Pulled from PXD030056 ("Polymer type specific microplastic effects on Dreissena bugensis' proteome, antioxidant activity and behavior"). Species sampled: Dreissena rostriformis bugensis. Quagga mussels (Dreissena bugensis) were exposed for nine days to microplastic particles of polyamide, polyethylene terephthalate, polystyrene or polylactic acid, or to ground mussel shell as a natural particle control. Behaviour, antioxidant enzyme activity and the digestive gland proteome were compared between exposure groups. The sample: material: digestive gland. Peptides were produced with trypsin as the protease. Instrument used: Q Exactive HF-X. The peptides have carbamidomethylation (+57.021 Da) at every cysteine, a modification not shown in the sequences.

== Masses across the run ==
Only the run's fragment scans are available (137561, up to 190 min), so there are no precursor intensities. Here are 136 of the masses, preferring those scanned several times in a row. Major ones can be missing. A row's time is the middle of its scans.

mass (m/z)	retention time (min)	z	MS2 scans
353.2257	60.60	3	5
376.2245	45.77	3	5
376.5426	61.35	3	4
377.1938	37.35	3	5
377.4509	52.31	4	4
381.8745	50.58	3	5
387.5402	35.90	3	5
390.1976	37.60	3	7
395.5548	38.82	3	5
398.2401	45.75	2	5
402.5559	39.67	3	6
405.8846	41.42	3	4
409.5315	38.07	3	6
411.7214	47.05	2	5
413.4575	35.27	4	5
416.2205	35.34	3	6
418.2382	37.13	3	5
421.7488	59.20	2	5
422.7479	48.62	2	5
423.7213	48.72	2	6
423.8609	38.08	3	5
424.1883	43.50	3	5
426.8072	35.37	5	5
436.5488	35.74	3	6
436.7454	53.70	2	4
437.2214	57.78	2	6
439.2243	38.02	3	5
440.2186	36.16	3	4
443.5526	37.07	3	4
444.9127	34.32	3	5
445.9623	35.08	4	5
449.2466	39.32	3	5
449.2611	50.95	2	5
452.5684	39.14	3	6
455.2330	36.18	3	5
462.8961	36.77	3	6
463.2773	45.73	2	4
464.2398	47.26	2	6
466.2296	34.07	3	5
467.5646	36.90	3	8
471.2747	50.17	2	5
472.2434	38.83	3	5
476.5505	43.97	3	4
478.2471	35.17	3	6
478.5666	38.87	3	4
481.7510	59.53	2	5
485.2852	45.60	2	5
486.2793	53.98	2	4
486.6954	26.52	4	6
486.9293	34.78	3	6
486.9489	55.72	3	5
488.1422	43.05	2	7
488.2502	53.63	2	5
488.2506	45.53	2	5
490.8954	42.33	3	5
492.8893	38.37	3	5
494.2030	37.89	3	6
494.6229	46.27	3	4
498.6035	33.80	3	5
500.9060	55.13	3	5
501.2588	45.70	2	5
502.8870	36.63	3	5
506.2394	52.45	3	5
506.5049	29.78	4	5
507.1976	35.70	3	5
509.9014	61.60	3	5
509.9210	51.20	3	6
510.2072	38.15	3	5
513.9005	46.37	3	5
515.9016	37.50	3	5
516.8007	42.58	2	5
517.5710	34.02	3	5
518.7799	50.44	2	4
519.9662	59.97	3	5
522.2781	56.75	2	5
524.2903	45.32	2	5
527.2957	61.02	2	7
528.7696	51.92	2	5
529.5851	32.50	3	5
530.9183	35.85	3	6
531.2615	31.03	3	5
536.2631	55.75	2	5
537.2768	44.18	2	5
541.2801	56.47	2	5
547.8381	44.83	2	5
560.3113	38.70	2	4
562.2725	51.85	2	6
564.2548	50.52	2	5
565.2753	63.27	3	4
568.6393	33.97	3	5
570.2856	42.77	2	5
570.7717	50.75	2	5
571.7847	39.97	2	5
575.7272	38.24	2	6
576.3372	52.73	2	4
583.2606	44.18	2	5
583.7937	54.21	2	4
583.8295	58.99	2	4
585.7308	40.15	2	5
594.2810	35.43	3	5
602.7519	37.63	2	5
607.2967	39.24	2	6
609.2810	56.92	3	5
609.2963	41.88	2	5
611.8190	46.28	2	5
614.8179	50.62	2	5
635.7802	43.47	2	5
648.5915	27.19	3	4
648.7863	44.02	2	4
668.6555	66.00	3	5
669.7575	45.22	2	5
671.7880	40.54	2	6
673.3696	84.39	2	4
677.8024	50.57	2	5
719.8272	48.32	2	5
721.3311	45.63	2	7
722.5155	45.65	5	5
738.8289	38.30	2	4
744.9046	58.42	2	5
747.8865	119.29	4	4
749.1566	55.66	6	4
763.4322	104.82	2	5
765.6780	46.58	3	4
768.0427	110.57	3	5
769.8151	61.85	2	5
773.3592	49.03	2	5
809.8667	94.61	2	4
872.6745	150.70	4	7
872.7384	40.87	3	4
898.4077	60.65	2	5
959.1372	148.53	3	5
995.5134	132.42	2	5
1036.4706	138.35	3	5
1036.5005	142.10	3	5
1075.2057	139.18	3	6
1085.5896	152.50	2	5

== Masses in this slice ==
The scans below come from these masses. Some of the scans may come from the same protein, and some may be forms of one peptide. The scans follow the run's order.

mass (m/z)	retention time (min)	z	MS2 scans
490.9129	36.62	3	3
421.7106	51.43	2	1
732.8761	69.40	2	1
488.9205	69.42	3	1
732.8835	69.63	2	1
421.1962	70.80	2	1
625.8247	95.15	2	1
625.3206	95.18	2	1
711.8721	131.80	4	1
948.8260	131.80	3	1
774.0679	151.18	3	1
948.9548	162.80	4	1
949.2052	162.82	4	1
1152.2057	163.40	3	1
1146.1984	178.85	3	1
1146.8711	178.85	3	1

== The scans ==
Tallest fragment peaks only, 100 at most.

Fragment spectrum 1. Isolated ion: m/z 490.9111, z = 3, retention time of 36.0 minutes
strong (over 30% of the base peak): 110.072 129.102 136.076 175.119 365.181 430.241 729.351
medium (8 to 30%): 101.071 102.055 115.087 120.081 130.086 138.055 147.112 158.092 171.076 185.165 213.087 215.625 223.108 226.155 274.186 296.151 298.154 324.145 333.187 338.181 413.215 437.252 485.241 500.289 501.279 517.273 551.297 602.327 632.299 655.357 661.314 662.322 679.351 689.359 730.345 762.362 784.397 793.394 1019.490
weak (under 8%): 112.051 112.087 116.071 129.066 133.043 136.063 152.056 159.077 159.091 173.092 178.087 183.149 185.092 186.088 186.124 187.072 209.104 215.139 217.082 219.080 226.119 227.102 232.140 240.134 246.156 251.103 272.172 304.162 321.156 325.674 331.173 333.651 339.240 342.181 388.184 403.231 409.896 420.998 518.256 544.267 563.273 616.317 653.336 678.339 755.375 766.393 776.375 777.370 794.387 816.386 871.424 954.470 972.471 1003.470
Proposed peptides:
- HWKPENQNVYR | firm
Protein: a variant or close relative of Fe2OG dioxygenase domain-containing protein (DPMN_117184, A0A9D4QUM8, Dreissena polymorpha)
Identified fragments: 175.119 y1+; 338.181 y2+; 437.252 y3+; 551.297 y4+; 679.351 y5+; 793.394 y6+; 1019.490 y8+; 324.145 b2+; 678.339 b5+; 158.092 y1-NH3+; 321.156 y2-NH3+; 662.322 y5-NH3+; 776.375 y6-NH3+; 661.314 b5-NH3+; 388.184 b6-NH3++; 296.151 a2+; 485.241 precursor-NH3+++; 101.071 Q immonium; 102.055 E immonium; 110.072 H immonium; 112.087 R-NH3 immonium; 136.076 Y immonium; 159.091 W immonium

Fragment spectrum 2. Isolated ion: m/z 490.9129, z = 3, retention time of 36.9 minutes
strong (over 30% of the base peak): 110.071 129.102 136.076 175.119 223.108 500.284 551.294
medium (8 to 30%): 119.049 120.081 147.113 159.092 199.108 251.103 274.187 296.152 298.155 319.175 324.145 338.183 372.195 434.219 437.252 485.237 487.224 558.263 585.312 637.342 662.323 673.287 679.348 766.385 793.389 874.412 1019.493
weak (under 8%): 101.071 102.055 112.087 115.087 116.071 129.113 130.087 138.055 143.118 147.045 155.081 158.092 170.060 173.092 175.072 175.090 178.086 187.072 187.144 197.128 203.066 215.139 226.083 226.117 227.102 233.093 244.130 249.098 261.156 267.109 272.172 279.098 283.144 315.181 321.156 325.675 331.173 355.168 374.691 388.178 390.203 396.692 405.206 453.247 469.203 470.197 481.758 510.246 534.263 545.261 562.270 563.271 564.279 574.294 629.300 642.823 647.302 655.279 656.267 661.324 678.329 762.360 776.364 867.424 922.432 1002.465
The same precursor as scan 1. Recurring here: scan 1's b5+, y1+, y2+, y3+, y4+, y5+, y6+ and y8+.
Proposed peptides:
- HWKPENQNVYR | firm
Protein: a variant or close relative of Fe2OG dioxygenase domain-containing protein (DPMN_117184, A0A9D4QUM8, Dreissena polymorpha)
Identified fragments: 175.119 y1+; 338.183 y2+; 437.252 y3+; 551.294 y4+; 679.348 y5+; 793.389 y6+; 922.432 y7+; 1019.493 y8+; 510.246 y8++; 574.294 y9++; 324.145 b2+; 678.329 b5+; 396.692 b6++; 158.092 y1-NH3+; 321.156 y2-NH3+; 534.263 y4-NH3+; 662.323 y5-NH3+; 776.364 y6-NH3+; 1002.465 y8-NH3+; 388.178 b6-NH3++; 558.263 b9-H2O++; 296.152 a2+; 485.237 precursor-NH3+++; 199.108 int. PE-CO; 227.102 int. PE; 315.181 int. WK; 469.203 int. PENQ; 101.071 Q immonium; 102.055 E immonium; 110.071 H immonium; 112.087 R-NH3 immonium; 129.113 R immonium; 136.076 Y immonium; 159.092 W immonium

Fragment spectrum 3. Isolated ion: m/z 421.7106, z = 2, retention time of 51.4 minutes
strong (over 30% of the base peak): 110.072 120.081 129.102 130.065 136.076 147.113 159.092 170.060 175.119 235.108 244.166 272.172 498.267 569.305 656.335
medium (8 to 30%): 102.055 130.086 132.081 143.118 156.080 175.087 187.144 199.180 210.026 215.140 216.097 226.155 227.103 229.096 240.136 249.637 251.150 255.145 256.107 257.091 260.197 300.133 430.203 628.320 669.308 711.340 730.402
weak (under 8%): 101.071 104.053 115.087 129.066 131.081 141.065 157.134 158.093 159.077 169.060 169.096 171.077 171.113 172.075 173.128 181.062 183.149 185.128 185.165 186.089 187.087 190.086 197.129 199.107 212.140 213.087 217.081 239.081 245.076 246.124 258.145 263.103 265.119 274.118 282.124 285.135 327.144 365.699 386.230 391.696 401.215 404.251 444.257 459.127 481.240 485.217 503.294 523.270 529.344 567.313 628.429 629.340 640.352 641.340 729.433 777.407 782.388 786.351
Proposed peptides:
- WSAPEPR | firm
Protein: Fe2OG dioxygenase domain-containing protein (DPMN_117184, A0A9D4QUM8, Dreissena polymorpha)
Identified fragments: 175.119 y1+; 272.172 y2+; 401.215 y3+; 498.267 y4+; 249.637 y4++; 569.305 y5+; 656.335 y6+; 274.118 b2+; 158.093 y1-NH3+; 255.145 y2-NH3+; 481.240 y4-NH3+; 256.107 b2-H2O+; 327.144 b3-H2O+; 246.124 a2+; 102.055 E immonium; 159.092 W immonium

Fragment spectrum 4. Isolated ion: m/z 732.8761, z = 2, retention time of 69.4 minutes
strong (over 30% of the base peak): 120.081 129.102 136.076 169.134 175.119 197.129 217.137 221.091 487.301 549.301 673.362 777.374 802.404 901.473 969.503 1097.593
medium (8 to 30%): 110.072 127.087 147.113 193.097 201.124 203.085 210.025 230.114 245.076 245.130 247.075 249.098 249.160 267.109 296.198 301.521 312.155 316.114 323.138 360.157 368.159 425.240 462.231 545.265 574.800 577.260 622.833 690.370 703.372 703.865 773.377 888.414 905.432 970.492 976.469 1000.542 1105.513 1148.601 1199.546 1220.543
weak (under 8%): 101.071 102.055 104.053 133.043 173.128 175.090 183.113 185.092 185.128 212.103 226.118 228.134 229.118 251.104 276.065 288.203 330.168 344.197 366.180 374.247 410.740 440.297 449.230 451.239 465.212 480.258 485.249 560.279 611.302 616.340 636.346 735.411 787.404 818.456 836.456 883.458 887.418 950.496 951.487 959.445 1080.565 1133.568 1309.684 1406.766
Proposed peptides:
- GYFPVVEGEPSRK | firm
Protein: Fe2OG dioxygenase domain-containing protein (DPMN_117184, A0A9D4QUM8, Dreissena polymorpha)
Identified fragments: 147.113 y1+; 487.301 y4+; 616.340 y5+; 673.362 y6+; 802.404 y7+; 901.473 y8+; 451.239 y8++; 1000.542 y9+; 1097.593 y10+; 549.301 y10++; 622.833 y11++; 221.091 b2+; 368.159 b3+; 465.212 b4+; 129.102 y1-H2O+; 883.458 y8-H2O+; 1080.565 y10-NH3+; 193.097 a2+; 169.134 int. PV-CO; 185.092 int. PS; 197.129 int. PV; 201.124 int. VE-CO; 229.118 int. VE; 296.198 int. PVV; 316.114 int. EGE; 344.197 int. FPV; 425.240 int. PVVE; 611.302 int. PVVEGE; 102.055 E immonium; 120.081 F immonium; 136.076 Y immonium
Likely also present: LMDEAQSLDTADR (2+, m/z 732.84): 175.119 y1+; 245.130 b2+; 360.157 b3+; 462.231 y4+; 577.260 y5+; 777.374 y7+; 888.414 b8+; 905.432 y8+; 976.469 y9+; 1105.513 y10+; 1220.543 y11+

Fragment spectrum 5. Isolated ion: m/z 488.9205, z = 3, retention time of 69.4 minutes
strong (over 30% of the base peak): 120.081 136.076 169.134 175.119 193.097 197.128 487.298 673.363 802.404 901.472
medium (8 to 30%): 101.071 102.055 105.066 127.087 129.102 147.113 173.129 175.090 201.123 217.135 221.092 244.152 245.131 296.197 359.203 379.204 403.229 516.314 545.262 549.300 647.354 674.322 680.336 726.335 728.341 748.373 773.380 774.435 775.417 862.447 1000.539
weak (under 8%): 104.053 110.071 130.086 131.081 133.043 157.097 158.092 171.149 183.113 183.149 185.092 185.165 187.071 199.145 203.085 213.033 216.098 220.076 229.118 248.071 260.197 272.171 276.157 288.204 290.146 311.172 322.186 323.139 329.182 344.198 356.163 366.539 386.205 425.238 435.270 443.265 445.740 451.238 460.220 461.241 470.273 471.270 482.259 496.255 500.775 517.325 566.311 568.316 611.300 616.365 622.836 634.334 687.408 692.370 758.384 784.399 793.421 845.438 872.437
Same neutral mass as scan 4, in a different charge state and at about the same time. Recurring here: scan 4's y4+, y6+, y7+, y8+, y8++, y9+, y10++ and y11++.
Proposed peptides:
- GYFPVVEGEPSRK | firm
Protein: Fe2OG dioxygenase domain-containing protein (DPMN_117184, A0A9D4QUM8, Dreissena polymorpha)
Identified fragments: 147.113 y1+; 487.298 y4+; 244.152 y4++; 673.363 y6+; 802.404 y7+; 901.472 y8+; 451.238 y8++; 1000.539 y9+; 500.775 y9++; 549.300 y10++; 622.836 y11++; 221.092 b2+; 129.102 y1-H2O+; 130.086 y1-NH3+; 470.273 y4-NH3+; 784.399 y7-H2O+; 193.097 a2+; 296.197 int. PVV; 344.198 int. FPV; 425.238 int. PVVE; 443.265 int. FPVV; 482.259 int. PVVEG; 611.300 int. PVVEGE; 102.055 E immonium; 120.081 F immonium; 136.076 Y immonium

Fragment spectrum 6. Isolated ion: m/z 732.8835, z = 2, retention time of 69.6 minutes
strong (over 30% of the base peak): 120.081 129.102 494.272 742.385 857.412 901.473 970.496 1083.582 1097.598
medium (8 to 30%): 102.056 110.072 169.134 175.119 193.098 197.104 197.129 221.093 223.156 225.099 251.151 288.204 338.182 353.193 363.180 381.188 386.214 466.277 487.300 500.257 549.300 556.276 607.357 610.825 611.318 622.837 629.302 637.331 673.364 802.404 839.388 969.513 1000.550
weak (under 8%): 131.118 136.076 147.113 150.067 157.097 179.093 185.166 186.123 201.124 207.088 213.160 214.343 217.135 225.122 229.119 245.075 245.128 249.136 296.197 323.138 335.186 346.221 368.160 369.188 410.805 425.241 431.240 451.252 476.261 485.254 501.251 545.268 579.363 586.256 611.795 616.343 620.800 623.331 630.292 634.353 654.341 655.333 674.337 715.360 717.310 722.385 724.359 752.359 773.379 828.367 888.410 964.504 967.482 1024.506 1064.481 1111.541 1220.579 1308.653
Same neutral mass as scan 5, in a different charge state and at about the same time. Shared peaks include scan 5's y1+, y4+, y6+, y7+, y8+, y9+, y10++ and y11++.
Proposed peptides:
- GYFPVVEGEPSRK | good
Protein: Fe2OG dioxygenase domain-containing protein (DPMN_117184, A0A9D4QUM8, Dreissena polymorpha)
Identified fragments: 147.113 y1+; 487.300 y4+; 616.343 y5+; 673.364 y6+; 802.404 y7+; 901.473 y8+; 1000.550 y9+; 1097.598 y10+; 549.300 y10++; 622.837 y11++; 221.093 b2+; 368.160 b3+; 129.102 y1-H2O+; 193.098 a2+; 724.359 precursor-NH3++; 296.197 int. PVV; 425.241 int. PVVE; 102.056 E immonium; 120.081 F immonium; 136.076 Y immonium
Likely also present: GVSHLIDIENPNR (2+, m/z 732.38): 157.097 b2+; 175.119 y1+; 381.188 b4+; 386.214 y3+; 494.272 b5+; 500.257 y4+; 607.357 b6+; 629.302 y5+; 722.385 b7+; 742.385 y6+; 857.412 y7+; 970.496 y8+; 1083.582 y9+

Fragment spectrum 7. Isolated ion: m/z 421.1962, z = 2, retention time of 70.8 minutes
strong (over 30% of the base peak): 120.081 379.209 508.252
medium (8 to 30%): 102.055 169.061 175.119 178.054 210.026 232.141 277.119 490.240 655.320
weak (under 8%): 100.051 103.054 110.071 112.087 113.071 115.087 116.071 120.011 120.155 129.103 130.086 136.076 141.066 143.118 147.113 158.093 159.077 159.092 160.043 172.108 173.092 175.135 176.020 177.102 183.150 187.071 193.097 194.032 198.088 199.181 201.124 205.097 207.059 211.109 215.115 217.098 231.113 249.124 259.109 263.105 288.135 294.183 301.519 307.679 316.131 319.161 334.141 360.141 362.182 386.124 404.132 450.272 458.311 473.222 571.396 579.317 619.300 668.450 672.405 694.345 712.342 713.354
Proposed peptides:
- EGFEFGR | firm
Protein: Fe2OG dioxygenase domain-containing protein (DPMN_117184, A0A9D4QUM8, Dreissena polymorpha)
Identified fragments: 175.119 y1+; 232.141 y2+; 379.209 y3+; 508.252 y4+; 655.320 y5+; 712.342 y6+; 187.071 b2+; 334.141 b3+; 158.093 y1-NH3+; 215.115 y2-NH3+; 362.182 y3-NH3+; 490.240 y4-H2O+; 319.161 y5-H2O++; 169.061 b2-H2O+; 316.131 b3-H2O+; 102.055 a1+; 159.077 a2+; 177.102 int. GF-CO; 205.097 int. GF; 249.124 int. FE-CO; 259.109 int. FE-H2O; 277.119 int. FE; 112.087 R-NH3 immonium; 120.081 F immonium

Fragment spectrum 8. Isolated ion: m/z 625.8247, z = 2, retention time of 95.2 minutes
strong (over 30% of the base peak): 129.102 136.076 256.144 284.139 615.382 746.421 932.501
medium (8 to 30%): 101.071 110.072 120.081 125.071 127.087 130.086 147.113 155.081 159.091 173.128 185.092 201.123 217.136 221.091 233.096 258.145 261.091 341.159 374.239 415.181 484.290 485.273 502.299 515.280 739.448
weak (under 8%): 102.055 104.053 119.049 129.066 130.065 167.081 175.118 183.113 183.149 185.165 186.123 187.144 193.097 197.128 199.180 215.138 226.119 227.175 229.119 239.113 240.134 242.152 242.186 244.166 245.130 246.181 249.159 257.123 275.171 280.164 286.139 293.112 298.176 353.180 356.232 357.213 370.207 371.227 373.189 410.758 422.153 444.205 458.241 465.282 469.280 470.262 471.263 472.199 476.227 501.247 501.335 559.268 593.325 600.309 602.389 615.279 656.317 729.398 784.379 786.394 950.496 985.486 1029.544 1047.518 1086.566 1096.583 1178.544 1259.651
Proposed peptides:
- YGPWMIQQVK picked at isotope +1 | firm
Protein: Fe2OG dioxygenase domain-containing protein (DPMN_117184, A0A9D4QUM8, Dreissena polymorpha)
Identified fragments: 147.113 y1+; 246.181 y2+; 374.239 y3+; 502.299 y4+; 615.382 y5+; 746.421 y6+; 932.501 y7+; 1029.544 y8+; 515.280 y8++; 1086.566 y9+; 221.091 b2+; 129.102 y1-H2O+; 130.086 y1-NH3+; 357.213 y3-NH3+; 484.290 y4-H2O+; 485.273 y4-NH3+; 729.398 y6-NH3+; 458.241 y7-NH3++; 193.097 a2+; 341.159 int. GPW; 370.207 int. IQQ; 373.189 int. MIQ; 415.181 int. PWM; 472.199 int. GPWM; 501.247 int. MIQQ; 559.268 int. WMIQ; 656.317 int. PWMIQ; 784.379 int. PWMIQQ; 101.071 Q immonium; 104.053 M immonium; 136.076 Y immonium; 159.091 W immonium

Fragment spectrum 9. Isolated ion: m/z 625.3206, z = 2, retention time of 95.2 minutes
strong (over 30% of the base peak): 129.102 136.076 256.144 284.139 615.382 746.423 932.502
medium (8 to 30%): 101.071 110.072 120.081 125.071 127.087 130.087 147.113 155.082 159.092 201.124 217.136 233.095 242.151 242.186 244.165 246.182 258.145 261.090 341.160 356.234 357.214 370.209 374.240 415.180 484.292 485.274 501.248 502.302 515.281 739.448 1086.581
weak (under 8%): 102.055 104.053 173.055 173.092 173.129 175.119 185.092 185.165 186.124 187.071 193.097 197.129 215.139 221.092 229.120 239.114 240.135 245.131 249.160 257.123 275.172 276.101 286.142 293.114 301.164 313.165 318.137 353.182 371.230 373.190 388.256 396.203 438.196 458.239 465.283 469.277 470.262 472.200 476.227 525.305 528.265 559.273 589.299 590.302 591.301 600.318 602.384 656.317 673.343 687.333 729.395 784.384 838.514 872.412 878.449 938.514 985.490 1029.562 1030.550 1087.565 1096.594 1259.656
Proposed peptides:
- YGPWMIQQVK | firm
Protein: Fe2OG dioxygenase domain-containing protein (DPMN_117184, A0A9D4QUM8, Dreissena polymorpha)
Identified fragments: 147.113 y1+; 246.182 y2+; 374.240 y3+; 502.302 y4+; 615.382 y5+; 746.423 y6+; 932.502 y7+; 1029.562 y8+; 515.281 y8++; 1086.581 y9+; 221.092 b2+; 129.102 y1-H2O+; 130.087 y1-NH3+; 357.214 y3-NH3+; 485.274 y4-NH3+; 729.395 y6-NH3+; 458.239 y7-NH3++; 193.097 a2+; 341.160 int. GPW; 370.209 int. IQQ; 373.190 int. MIQ; 415.180 int. PWM; 469.277 int. IQQV; 472.200 int. GPWM; 501.248 int. MIQQ; 528.265 int. PWMI; 559.273 int. WMIQ; 784.384 int. PWMIQQ; 101.071 Q immonium; 104.053 M immonium; 136.076 Y immonium; 159.092 W immonium

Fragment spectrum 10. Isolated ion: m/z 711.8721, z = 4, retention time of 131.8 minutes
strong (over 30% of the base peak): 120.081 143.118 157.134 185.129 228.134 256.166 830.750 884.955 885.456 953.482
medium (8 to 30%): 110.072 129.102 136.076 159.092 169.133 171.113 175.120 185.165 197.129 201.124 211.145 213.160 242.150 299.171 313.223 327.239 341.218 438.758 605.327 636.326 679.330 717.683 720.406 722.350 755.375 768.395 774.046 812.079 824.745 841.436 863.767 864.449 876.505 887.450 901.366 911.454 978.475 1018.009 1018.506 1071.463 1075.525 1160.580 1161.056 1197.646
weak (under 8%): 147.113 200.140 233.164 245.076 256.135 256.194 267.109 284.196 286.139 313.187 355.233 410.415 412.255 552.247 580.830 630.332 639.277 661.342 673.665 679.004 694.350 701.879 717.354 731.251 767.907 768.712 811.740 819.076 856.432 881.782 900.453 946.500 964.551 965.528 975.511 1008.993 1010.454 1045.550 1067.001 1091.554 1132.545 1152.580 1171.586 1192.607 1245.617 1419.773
Proposed peptides:
- LAAVGLGIDEHSFDPIFADRPVTTFR | firm
Protein: Fe2OG dioxygenase domain-containing protein (DPMN_117184, A0A9D4QUM8, Dreissena polymorpha)
Identified fragments: 175.120 y1+; 720.406 y6+; 876.505 y7+; 438.758 y7++; 605.327 y10++; 1419.773 y12+; 767.907 y13++; 841.436 y14++; 884.955 y15++; 953.482 y16++; 1018.009 y17++; 679.004 y17+++; 1075.525 y18++; 717.354 y18+++; 1160.580 y20++; 774.046 y20+++; 811.740 y21+++; 1245.617 y22++; 830.750 y22+++; 863.767 y23+++; 887.450 y24+++; 185.129 b2+; 256.166 b3+; 355.233 b4+; 412.255 b5+; 1045.550 y9-NH3+; 1192.607 y10-NH3+; 701.879 y12-NH3++; 1008.993 y17-H2O++; 1067.001 y18-NH3++; 1152.580 b22-NH3++; 157.134 a2+; 327.239 a4+; 143.118 int. AV-CO; 169.133 int. PV-CO; 171.113 int. AV; 197.129 int. PV; 201.124 int. VT; 211.145 int. PI; 228.134 int. AVG; 242.150 int. AAV; 245.076 int. DE; 267.109 int. EH; 284.196 int. LGI; 286.139 int. GID; 299.171 int. AAVG; 341.218 int. AVGL; 110.072 H immonium; 120.081 F immonium; 717.683 y18+++ isotope; 812.079 y21+++ isotope; 885.456 y15++ isotope; 1018.506 y17++ isotope

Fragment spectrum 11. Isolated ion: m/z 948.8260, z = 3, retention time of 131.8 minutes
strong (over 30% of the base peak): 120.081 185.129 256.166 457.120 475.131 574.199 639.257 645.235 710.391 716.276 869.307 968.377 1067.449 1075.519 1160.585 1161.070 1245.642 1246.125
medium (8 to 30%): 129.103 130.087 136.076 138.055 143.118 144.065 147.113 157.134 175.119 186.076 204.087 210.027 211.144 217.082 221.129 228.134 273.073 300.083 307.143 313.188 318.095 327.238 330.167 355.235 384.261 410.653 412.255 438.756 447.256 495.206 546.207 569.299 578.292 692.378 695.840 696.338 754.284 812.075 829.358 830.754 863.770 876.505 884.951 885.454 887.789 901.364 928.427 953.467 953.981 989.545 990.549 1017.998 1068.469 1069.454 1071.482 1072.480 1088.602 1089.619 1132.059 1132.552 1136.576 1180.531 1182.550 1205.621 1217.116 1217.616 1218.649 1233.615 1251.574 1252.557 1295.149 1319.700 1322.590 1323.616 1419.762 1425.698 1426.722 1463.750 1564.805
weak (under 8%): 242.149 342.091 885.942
Same neutral mass as scan 10, at another charge and at about the same time. Recurring here: that scan's y7++, y12+, y15++, y17++, y18++, y20++, y22++ and y23+++.
Proposed peptides:
- LAAVGLGIDEHSFDPIFADRPVTTFR | firm
Protein: Fe2OG dioxygenase domain-containing protein (DPMN_117184, A0A9D4QUM8, Dreissena polymorpha)
Identified fragments: 175.119 y1+; 876.505 y7+; 438.756 y7++; 1419.762 y12+; 710.391 y12++; 884.951 y15++; 1017.998 y17++; 1075.519 y18++; 1132.059 y19++; 1160.585 y20++; 1217.116 y21++; 1245.642 y22++; 1295.149 y23++; 863.770 y23+++; 185.129 b2+; 256.166 b3+; 355.235 b4+; 412.255 b5+; 1425.698 b14+; 157.134 a2+; 327.238 a4+; 384.261 a5+; 228.134 int. AVG; 242.149 int. AAV; 120.081 F immonium; 885.454 y15++ isotope; 1132.552 y19++ isotope; 1217.616 y21++ isotope

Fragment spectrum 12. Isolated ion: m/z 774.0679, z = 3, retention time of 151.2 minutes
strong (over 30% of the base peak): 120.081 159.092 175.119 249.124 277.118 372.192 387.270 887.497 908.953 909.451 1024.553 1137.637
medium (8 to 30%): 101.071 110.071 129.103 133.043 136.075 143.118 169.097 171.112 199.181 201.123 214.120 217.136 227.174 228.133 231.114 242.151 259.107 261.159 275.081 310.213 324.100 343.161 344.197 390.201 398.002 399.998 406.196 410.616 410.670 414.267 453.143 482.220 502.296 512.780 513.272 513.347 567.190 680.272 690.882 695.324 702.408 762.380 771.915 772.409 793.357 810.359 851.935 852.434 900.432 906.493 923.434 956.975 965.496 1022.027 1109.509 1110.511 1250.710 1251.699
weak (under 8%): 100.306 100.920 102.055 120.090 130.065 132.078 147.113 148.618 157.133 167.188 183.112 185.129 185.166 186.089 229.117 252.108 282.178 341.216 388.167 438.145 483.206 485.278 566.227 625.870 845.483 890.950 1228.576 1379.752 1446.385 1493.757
Proposed peptides:
- EFLLNCYEILHNASLDVLR picked at isotope +1 | firm
Protein: Fe2OG dioxygenase domain-containing protein (DPMN_117184, A0A9D4QUM8, Dreissena polymorpha)
Identified fragments: 175.119 y1+; 387.270 y3+; 502.296 y4+; 702.408 y6+; 887.497 y8+; 1024.553 y9+; 512.780 y9++; 1137.637 y10+; 1250.710 y11+; 625.870 y11++; 1379.752 y12+; 771.915 y13++; 851.935 y14++; 908.953 y15++; 965.496 y16++; 1022.027 y17++; 277.118 b2+; 390.201 b3+; 909.451 b15++; 956.975 y16-NH3++; 259.107 b2-H2O+; 372.192 b3-H2O+; 485.278 b4-H2O+; 900.432 b15-H2O++; 102.055 a1+; 249.124 a2+; 183.112 int. SL-H2O; 186.089 int. NA; 199.181 int. LL-CO; 201.123 int. SL; 227.174 int. LL; 228.133 int. LN; 229.117 int. LD; 252.108 int. HN; 261.159 int. FL; 275.081 int. NC; 324.100 int. CY; 341.216 int. LLN; 388.167 int. LNC; 406.196 int. YEI; 438.145 int. NCY; 453.143 int. CYE; 566.227 int. CYEI; 567.190 int. NCYE; 110.071 H immonium; 120.081 F immonium; 133.043 C(cam) immonium; 136.075 Y immonium; 772.409 y13++ isotope; 852.434 y14++ isotope

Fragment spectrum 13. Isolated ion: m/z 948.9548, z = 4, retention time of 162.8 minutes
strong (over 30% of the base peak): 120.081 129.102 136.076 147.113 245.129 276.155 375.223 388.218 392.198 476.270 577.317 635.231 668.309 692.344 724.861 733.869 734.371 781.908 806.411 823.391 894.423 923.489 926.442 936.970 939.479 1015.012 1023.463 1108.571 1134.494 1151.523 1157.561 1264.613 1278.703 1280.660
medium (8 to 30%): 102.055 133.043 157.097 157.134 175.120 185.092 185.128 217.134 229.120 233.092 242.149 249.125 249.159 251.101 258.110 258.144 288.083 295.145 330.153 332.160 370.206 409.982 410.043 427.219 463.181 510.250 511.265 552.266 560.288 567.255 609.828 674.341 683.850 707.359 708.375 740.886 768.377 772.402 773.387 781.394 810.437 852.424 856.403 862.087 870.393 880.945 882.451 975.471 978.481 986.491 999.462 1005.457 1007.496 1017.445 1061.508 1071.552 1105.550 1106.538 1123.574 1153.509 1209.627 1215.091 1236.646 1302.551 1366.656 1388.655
Proposed peptides:
- YSVPFFFEPSYDGDIGVNFMSLATGQGPEHKVEK | firm
Protein: Fe2OG dioxygenase domain-containing protein (DPMN_117184, A0A9D4QUM8, Dreissena polymorpha)
Identified fragments: 147.113 y1+; 276.155 y2+; 375.223 y3+; 923.489 y8+; 1108.571 y10+; 1209.627 y11+; 1280.660 y12+; 740.886 y14++; 806.411 y15++; 936.970 y17++; 986.491 y18++; 1015.012 y19++; 1071.552 y20++; 1157.561 y22++; 1215.091 y23++; 1388.655 y26++; 251.101 b2+; 129.102 y1-H2O+; 258.144 y2-H2O+; 233.092 b2-H2O+; 332.160 b3-H2O+; 999.462 b8-H2O+; 288.083 int. DGD; 392.198 int. PFF; 463.181 int. PSYD; 635.231 int. PSYDGD; 668.309 int. PFFFE; 102.055 E immonium; 120.081 F immonium; 136.076 Y immonium

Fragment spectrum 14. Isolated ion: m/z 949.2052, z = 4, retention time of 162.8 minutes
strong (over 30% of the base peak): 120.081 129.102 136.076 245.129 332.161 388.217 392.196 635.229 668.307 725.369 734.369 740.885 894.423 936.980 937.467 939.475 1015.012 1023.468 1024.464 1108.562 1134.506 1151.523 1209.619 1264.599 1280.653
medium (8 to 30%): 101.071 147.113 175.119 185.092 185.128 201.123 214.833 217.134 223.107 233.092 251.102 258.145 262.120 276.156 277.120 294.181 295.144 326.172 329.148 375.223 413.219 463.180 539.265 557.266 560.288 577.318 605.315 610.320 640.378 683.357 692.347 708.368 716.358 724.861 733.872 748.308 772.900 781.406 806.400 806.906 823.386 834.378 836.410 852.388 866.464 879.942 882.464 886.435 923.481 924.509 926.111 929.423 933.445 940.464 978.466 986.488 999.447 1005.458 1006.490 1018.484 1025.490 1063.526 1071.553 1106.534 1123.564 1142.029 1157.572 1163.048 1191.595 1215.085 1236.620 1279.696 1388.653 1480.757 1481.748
Proposed peptides:
- YSVPFFFEPSYDGDIGVNFMSLATGQGPEHKVEK picked at isotope +1 | firm
Protein: Fe2OG dioxygenase domain-containing protein (DPMN_117184, A0A9D4QUM8, Dreissena polymorpha)
Identified fragments: 147.113 y1+; 276.156 y2+; 375.223 y3+; 640.378 y5+; 866.464 y7+; 923.481 y8+; 1108.562 y10+; 1209.619 y11+; 605.315 y11++; 1280.653 y12+; 1480.757 y14+; 740.885 y14++; 806.400 y15++; 879.942 y16++; 936.980 y17++; 986.488 y18++; 1015.012 y19++; 1071.553 y20++; 1157.572 y22++; 1215.085 y23++; 1388.653 y26++; 926.111 y26+++; 251.102 b2+; 129.102 y1-H2O+; 258.145 y2-H2O+; 1191.595 y11-H2O+; 1006.490 y19-NH3++; 233.092 b2-H2O+; 332.161 b3-H2O+; 999.447 b8-H2O+; 223.107 a2+; 392.196 int. PFF; 463.180 int. PSYD; 539.265 int. PFFF; 635.229 int. PSYDGD; 668.307 int. PFFFE; 101.071 Q immonium; 120.081 F immonium; 136.076 Y immonium; 806.906 y15++ isotope

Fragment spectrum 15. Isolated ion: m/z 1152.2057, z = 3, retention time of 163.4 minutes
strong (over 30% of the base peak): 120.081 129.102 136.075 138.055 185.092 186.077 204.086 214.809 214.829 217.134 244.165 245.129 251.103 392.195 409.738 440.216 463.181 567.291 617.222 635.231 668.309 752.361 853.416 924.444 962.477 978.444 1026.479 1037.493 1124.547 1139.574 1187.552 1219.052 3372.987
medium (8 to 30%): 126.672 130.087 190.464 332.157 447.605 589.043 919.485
Proposed peptides:
- YSVPFFFEPSYDGDIGVN(deam)FM(ox)SLATGQGPEHK picked at isotope +1 | tentative
- YSVPFFFEPSYDGDIGVNFM(ox)SLATGQGPEHK picked at isotope +2 | speculative
The extra dalton could be deamidation or an isotope peak.
Protein: Fe2OG dioxygenase domain-containing protein (DPMN_117184, A0A9D4QUM8, Dreissena polymorpha), if the peptide is right
Identified fragments (best match): 567.291 y5+; 752.361 y7+; 853.416 y8+; 924.444 y9+; 1219.052 y23++; 251.103 b2+; 129.102 y1-H2O+; 130.087 y1-NH3+; 332.157 b3-H2O+; 392.195 int. PFF; 463.181 int. PSYD; 635.231 int. PSYDGD; 668.309 int. PFFFE; 120.081 F immonium; 136.075 Y immonium

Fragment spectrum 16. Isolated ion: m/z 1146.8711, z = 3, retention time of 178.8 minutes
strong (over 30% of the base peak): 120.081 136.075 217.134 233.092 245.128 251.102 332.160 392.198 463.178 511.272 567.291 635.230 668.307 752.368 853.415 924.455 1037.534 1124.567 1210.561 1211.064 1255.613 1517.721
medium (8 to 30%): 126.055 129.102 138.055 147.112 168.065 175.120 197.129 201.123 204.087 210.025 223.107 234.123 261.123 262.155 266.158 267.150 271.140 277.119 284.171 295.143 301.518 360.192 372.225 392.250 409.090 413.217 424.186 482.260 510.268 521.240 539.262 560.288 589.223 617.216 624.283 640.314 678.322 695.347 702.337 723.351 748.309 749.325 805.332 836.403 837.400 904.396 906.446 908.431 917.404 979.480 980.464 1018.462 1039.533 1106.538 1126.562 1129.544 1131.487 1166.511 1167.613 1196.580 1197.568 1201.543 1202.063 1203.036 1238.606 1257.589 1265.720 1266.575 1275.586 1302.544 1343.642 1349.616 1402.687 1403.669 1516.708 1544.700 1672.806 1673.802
Proposed peptides:
- YSVPFFFEPSYDGDIGVNFMSLATGQGPEHK picked at isotope +2 | fair
- YSVPFFFEPSYDGDIGVN(deam)FMSLATGQGPEHK picked at isotope +1 | speculative
The extra dalton could be deamidation or an isotope peak.
Protein: Fe2OG dioxygenase domain-containing protein (DPMN_117184, A0A9D4QUM8, Dreissena polymorpha)
Identified fragments (best match): 147.112 y1+; 284.171 y2+; 413.217 y3+; 510.268 y4+; 567.291 y5+; 695.347 y6+; 752.368 y7+; 853.415 y8+; 924.455 y9+; 1037.534 y10+; 1124.567 y11+; 1255.613 y12+; 1402.687 y13+; 1516.708 y14+; 1672.806 y16+; 979.480 y19++; 1210.561 y23++; 251.102 b2+; 1201.543 b10+; 129.102 y1-H2O+; 678.322 y6-NH3+; 906.446 y9-H2O+; 1202.063 y23-NH3++; 1266.575 y24-NH3++; 233.092 b2-H2O+; 332.160 b3-H2O+; 723.351 b6-H2O+; 223.107 a2+; 197.129 int. VP; 201.123 int. SL; 217.134 int. PF-CO; 245.128 int. PF; 267.150 int. FF-CO; 271.140 int. GVN; 277.119 int. FE; 295.143 int. FF; 392.198 int. PFF; 424.186 int. FFE; 463.178 int. PSYD; 521.240 int. FFEP; 539.262 int. PFFF; 635.230 int. PSYDGD; 668.307 int. PFFFE; 120.081 F immonium; 136.075 Y immonium; 511.272 y4+ isotope; 1211.064 y23++ isotope; 1517.721 y14+ isotope; 1673.802 y16+ isotope

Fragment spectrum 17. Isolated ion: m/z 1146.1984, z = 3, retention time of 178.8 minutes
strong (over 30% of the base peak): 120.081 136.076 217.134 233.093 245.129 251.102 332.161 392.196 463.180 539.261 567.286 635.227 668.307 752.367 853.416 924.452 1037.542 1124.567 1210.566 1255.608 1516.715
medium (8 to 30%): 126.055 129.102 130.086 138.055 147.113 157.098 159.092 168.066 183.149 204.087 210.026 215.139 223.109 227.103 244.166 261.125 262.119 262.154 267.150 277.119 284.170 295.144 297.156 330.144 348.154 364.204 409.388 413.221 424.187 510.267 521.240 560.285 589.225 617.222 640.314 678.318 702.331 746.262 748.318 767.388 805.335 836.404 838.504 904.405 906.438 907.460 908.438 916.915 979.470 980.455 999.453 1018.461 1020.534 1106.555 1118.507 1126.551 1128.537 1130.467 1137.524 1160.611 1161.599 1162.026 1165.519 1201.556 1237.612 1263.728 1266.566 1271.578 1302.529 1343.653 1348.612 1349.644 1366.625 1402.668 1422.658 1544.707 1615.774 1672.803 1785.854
Against scan 13, the neutral mass is about 356.22 Da lighter. Shared peaks include that scan's b2+ and y1+. Moved by the same mass, divided by the ion's charge: that scan's y10+ to 752.367 (y7+ here), y11+ to 853.416 (y8+ here), y12+ to 924.452 (y9+ here), y22++ to 979.470 (y19++ here), y26++ to 1210.566 (y23++ here).
Proposed peptides:
- YSVPFFFEPSYDGDIGVNFMSLATGQGPEHK | firm
Protein: Fe2OG dioxygenase domain-containing protein (DPMN_117184, A0A9D4QUM8, Dreissena polymorpha)
Identified fragments: 147.113 y1+; 284.170 y2+; 413.221 y3+; 510.267 y4+; 567.286 y5+; 752.367 y7+; 853.416 y8+; 924.452 y9+; 1037.542 y10+; 1124.567 y11+; 1255.608 y12+; 1402.668 y13+; 1516.715 y14+; 1615.774 y15+; 1672.803 y16+; 979.470 y19++; 1118.507 y21++; 1162.026 y22++; 1210.566 y23++; 1348.612 y25++; 251.102 b2+; 1201.556 b10+; 129.102 y1-H2O+; 130.086 y1-NH3+; 267.150 y2-NH3+; 678.318 y6-NH3+; 906.438 y9-H2O+; 1106.555 y11-H2O+; 1237.612 y12-H2O+; 1266.566 y24-NH3++; 233.093 b2-H2O+; 332.161 b3-H2O+; 999.453 b8-H2O+; 223.109 a2+; 157.098 int. GV; 217.134 int. PF-CO; 227.103 int. EP; 245.129 int. PF; 262.119 int. NF; 277.119 int. FE; 295.144 int. FF; 330.144 int. PSY-H2O; 348.154 int. PSY; 392.196 int. PFF; 424.187 int. FFE; 463.180 int. PSYD; 521.240 int. FFEP; 539.261 int. PFFF; 635.227 int. PSYDGD; 668.307 int. PFFFE; 120.081 F immonium; 136.076 Y immonium

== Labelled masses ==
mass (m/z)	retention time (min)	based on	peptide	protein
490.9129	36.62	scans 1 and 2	HWKPENQNVYR	a variant or close relative of Fe2OG dioxygenase domain-containing protein (A0A9D4QUM8)
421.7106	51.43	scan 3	WSAPEPR	Fe2OG dioxygenase domain-containing protein (A0A9D4QUM8)
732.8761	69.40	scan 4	GYFPVVEGEPSRK	Fe2OG dioxygenase domain-containing protein (A0A9D4QUM8)
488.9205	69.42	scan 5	GYFPVVEGEPSRK	Fe2OG dioxygenase domain-containing protein (A0A9D4QUM8)
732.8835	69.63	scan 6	GYFPVVEGEPSRK	Fe2OG dioxygenase domain-containing protein (A0A9D4QUM8)
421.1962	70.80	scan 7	EGFEFGR	Fe2OG dioxygenase domain-containing protein (A0A9D4QUM8)
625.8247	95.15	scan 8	YGPWMIQQVK picked at isotope +1	Fe2OG dioxygenase domain-containing protein (A0A9D4QUM8)
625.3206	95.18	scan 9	YGPWMIQQVK	Fe2OG dioxygenase domain-containing protein (A0A9D4QUM8)
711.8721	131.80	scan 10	LAAVGLGIDEHSFDPIFADRPVTTFR	Fe2OG dioxygenase domain-containing protein (A0A9D4QUM8)
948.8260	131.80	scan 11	LAAVGLGIDEHSFDPIFADRPVTTFR	Fe2OG dioxygenase domain-containing protein (A0A9D4QUM8)
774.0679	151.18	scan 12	EFLLNCYEILHNASLDVLR picked at isotope +1	Fe2OG dioxygenase domain-containing protein (A0A9D4QUM8)
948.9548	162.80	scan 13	YSVPFFFEPSYDGDIGVNFMSLATGQGPEHKVEK	Fe2OG dioxygenase domain-containing protein (A0A9D4QUM8)
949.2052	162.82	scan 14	YSVPFFFEPSYDGDIGVNFMSLATGQGPEHKVEK picked at isotope +1	Fe2OG dioxygenase domain-containing protein (A0A9D4QUM8)
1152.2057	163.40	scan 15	YSVPFFFEPSYDGDIGVN(deam)FM(ox)SLATGQGPEHK picked at isotope +1 (only a guess)	Fe2OG dioxygenase domain-containing protein (A0A9D4QUM8), if the peptide is right
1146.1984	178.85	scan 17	YSVPFFFEPSYDGDIGVNFMSLATGQGPEHK	Fe2OG dioxygenase domain-containing protein (A0A9D4QUM8)
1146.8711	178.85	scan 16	YSVPFFFEPSYDGDIGVNFMSLATGQGPEHK picked at isotope +2 (uncertain)	Fe2OG dioxygenase domain-containing protein (A0A9D4QUM8)

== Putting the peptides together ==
- Scans 1, 2, 3, 4, 5, 6, 7, 8, 9, 10, 11, 12, 13, 14, 16 and 17: 9 peptides of Fe2OG dioxygenase domain-containing protein (DPMN_117184, A0A9D4QUM8, Dreissena polymorpha) or of its close relatives. Scan 15 may belong here too.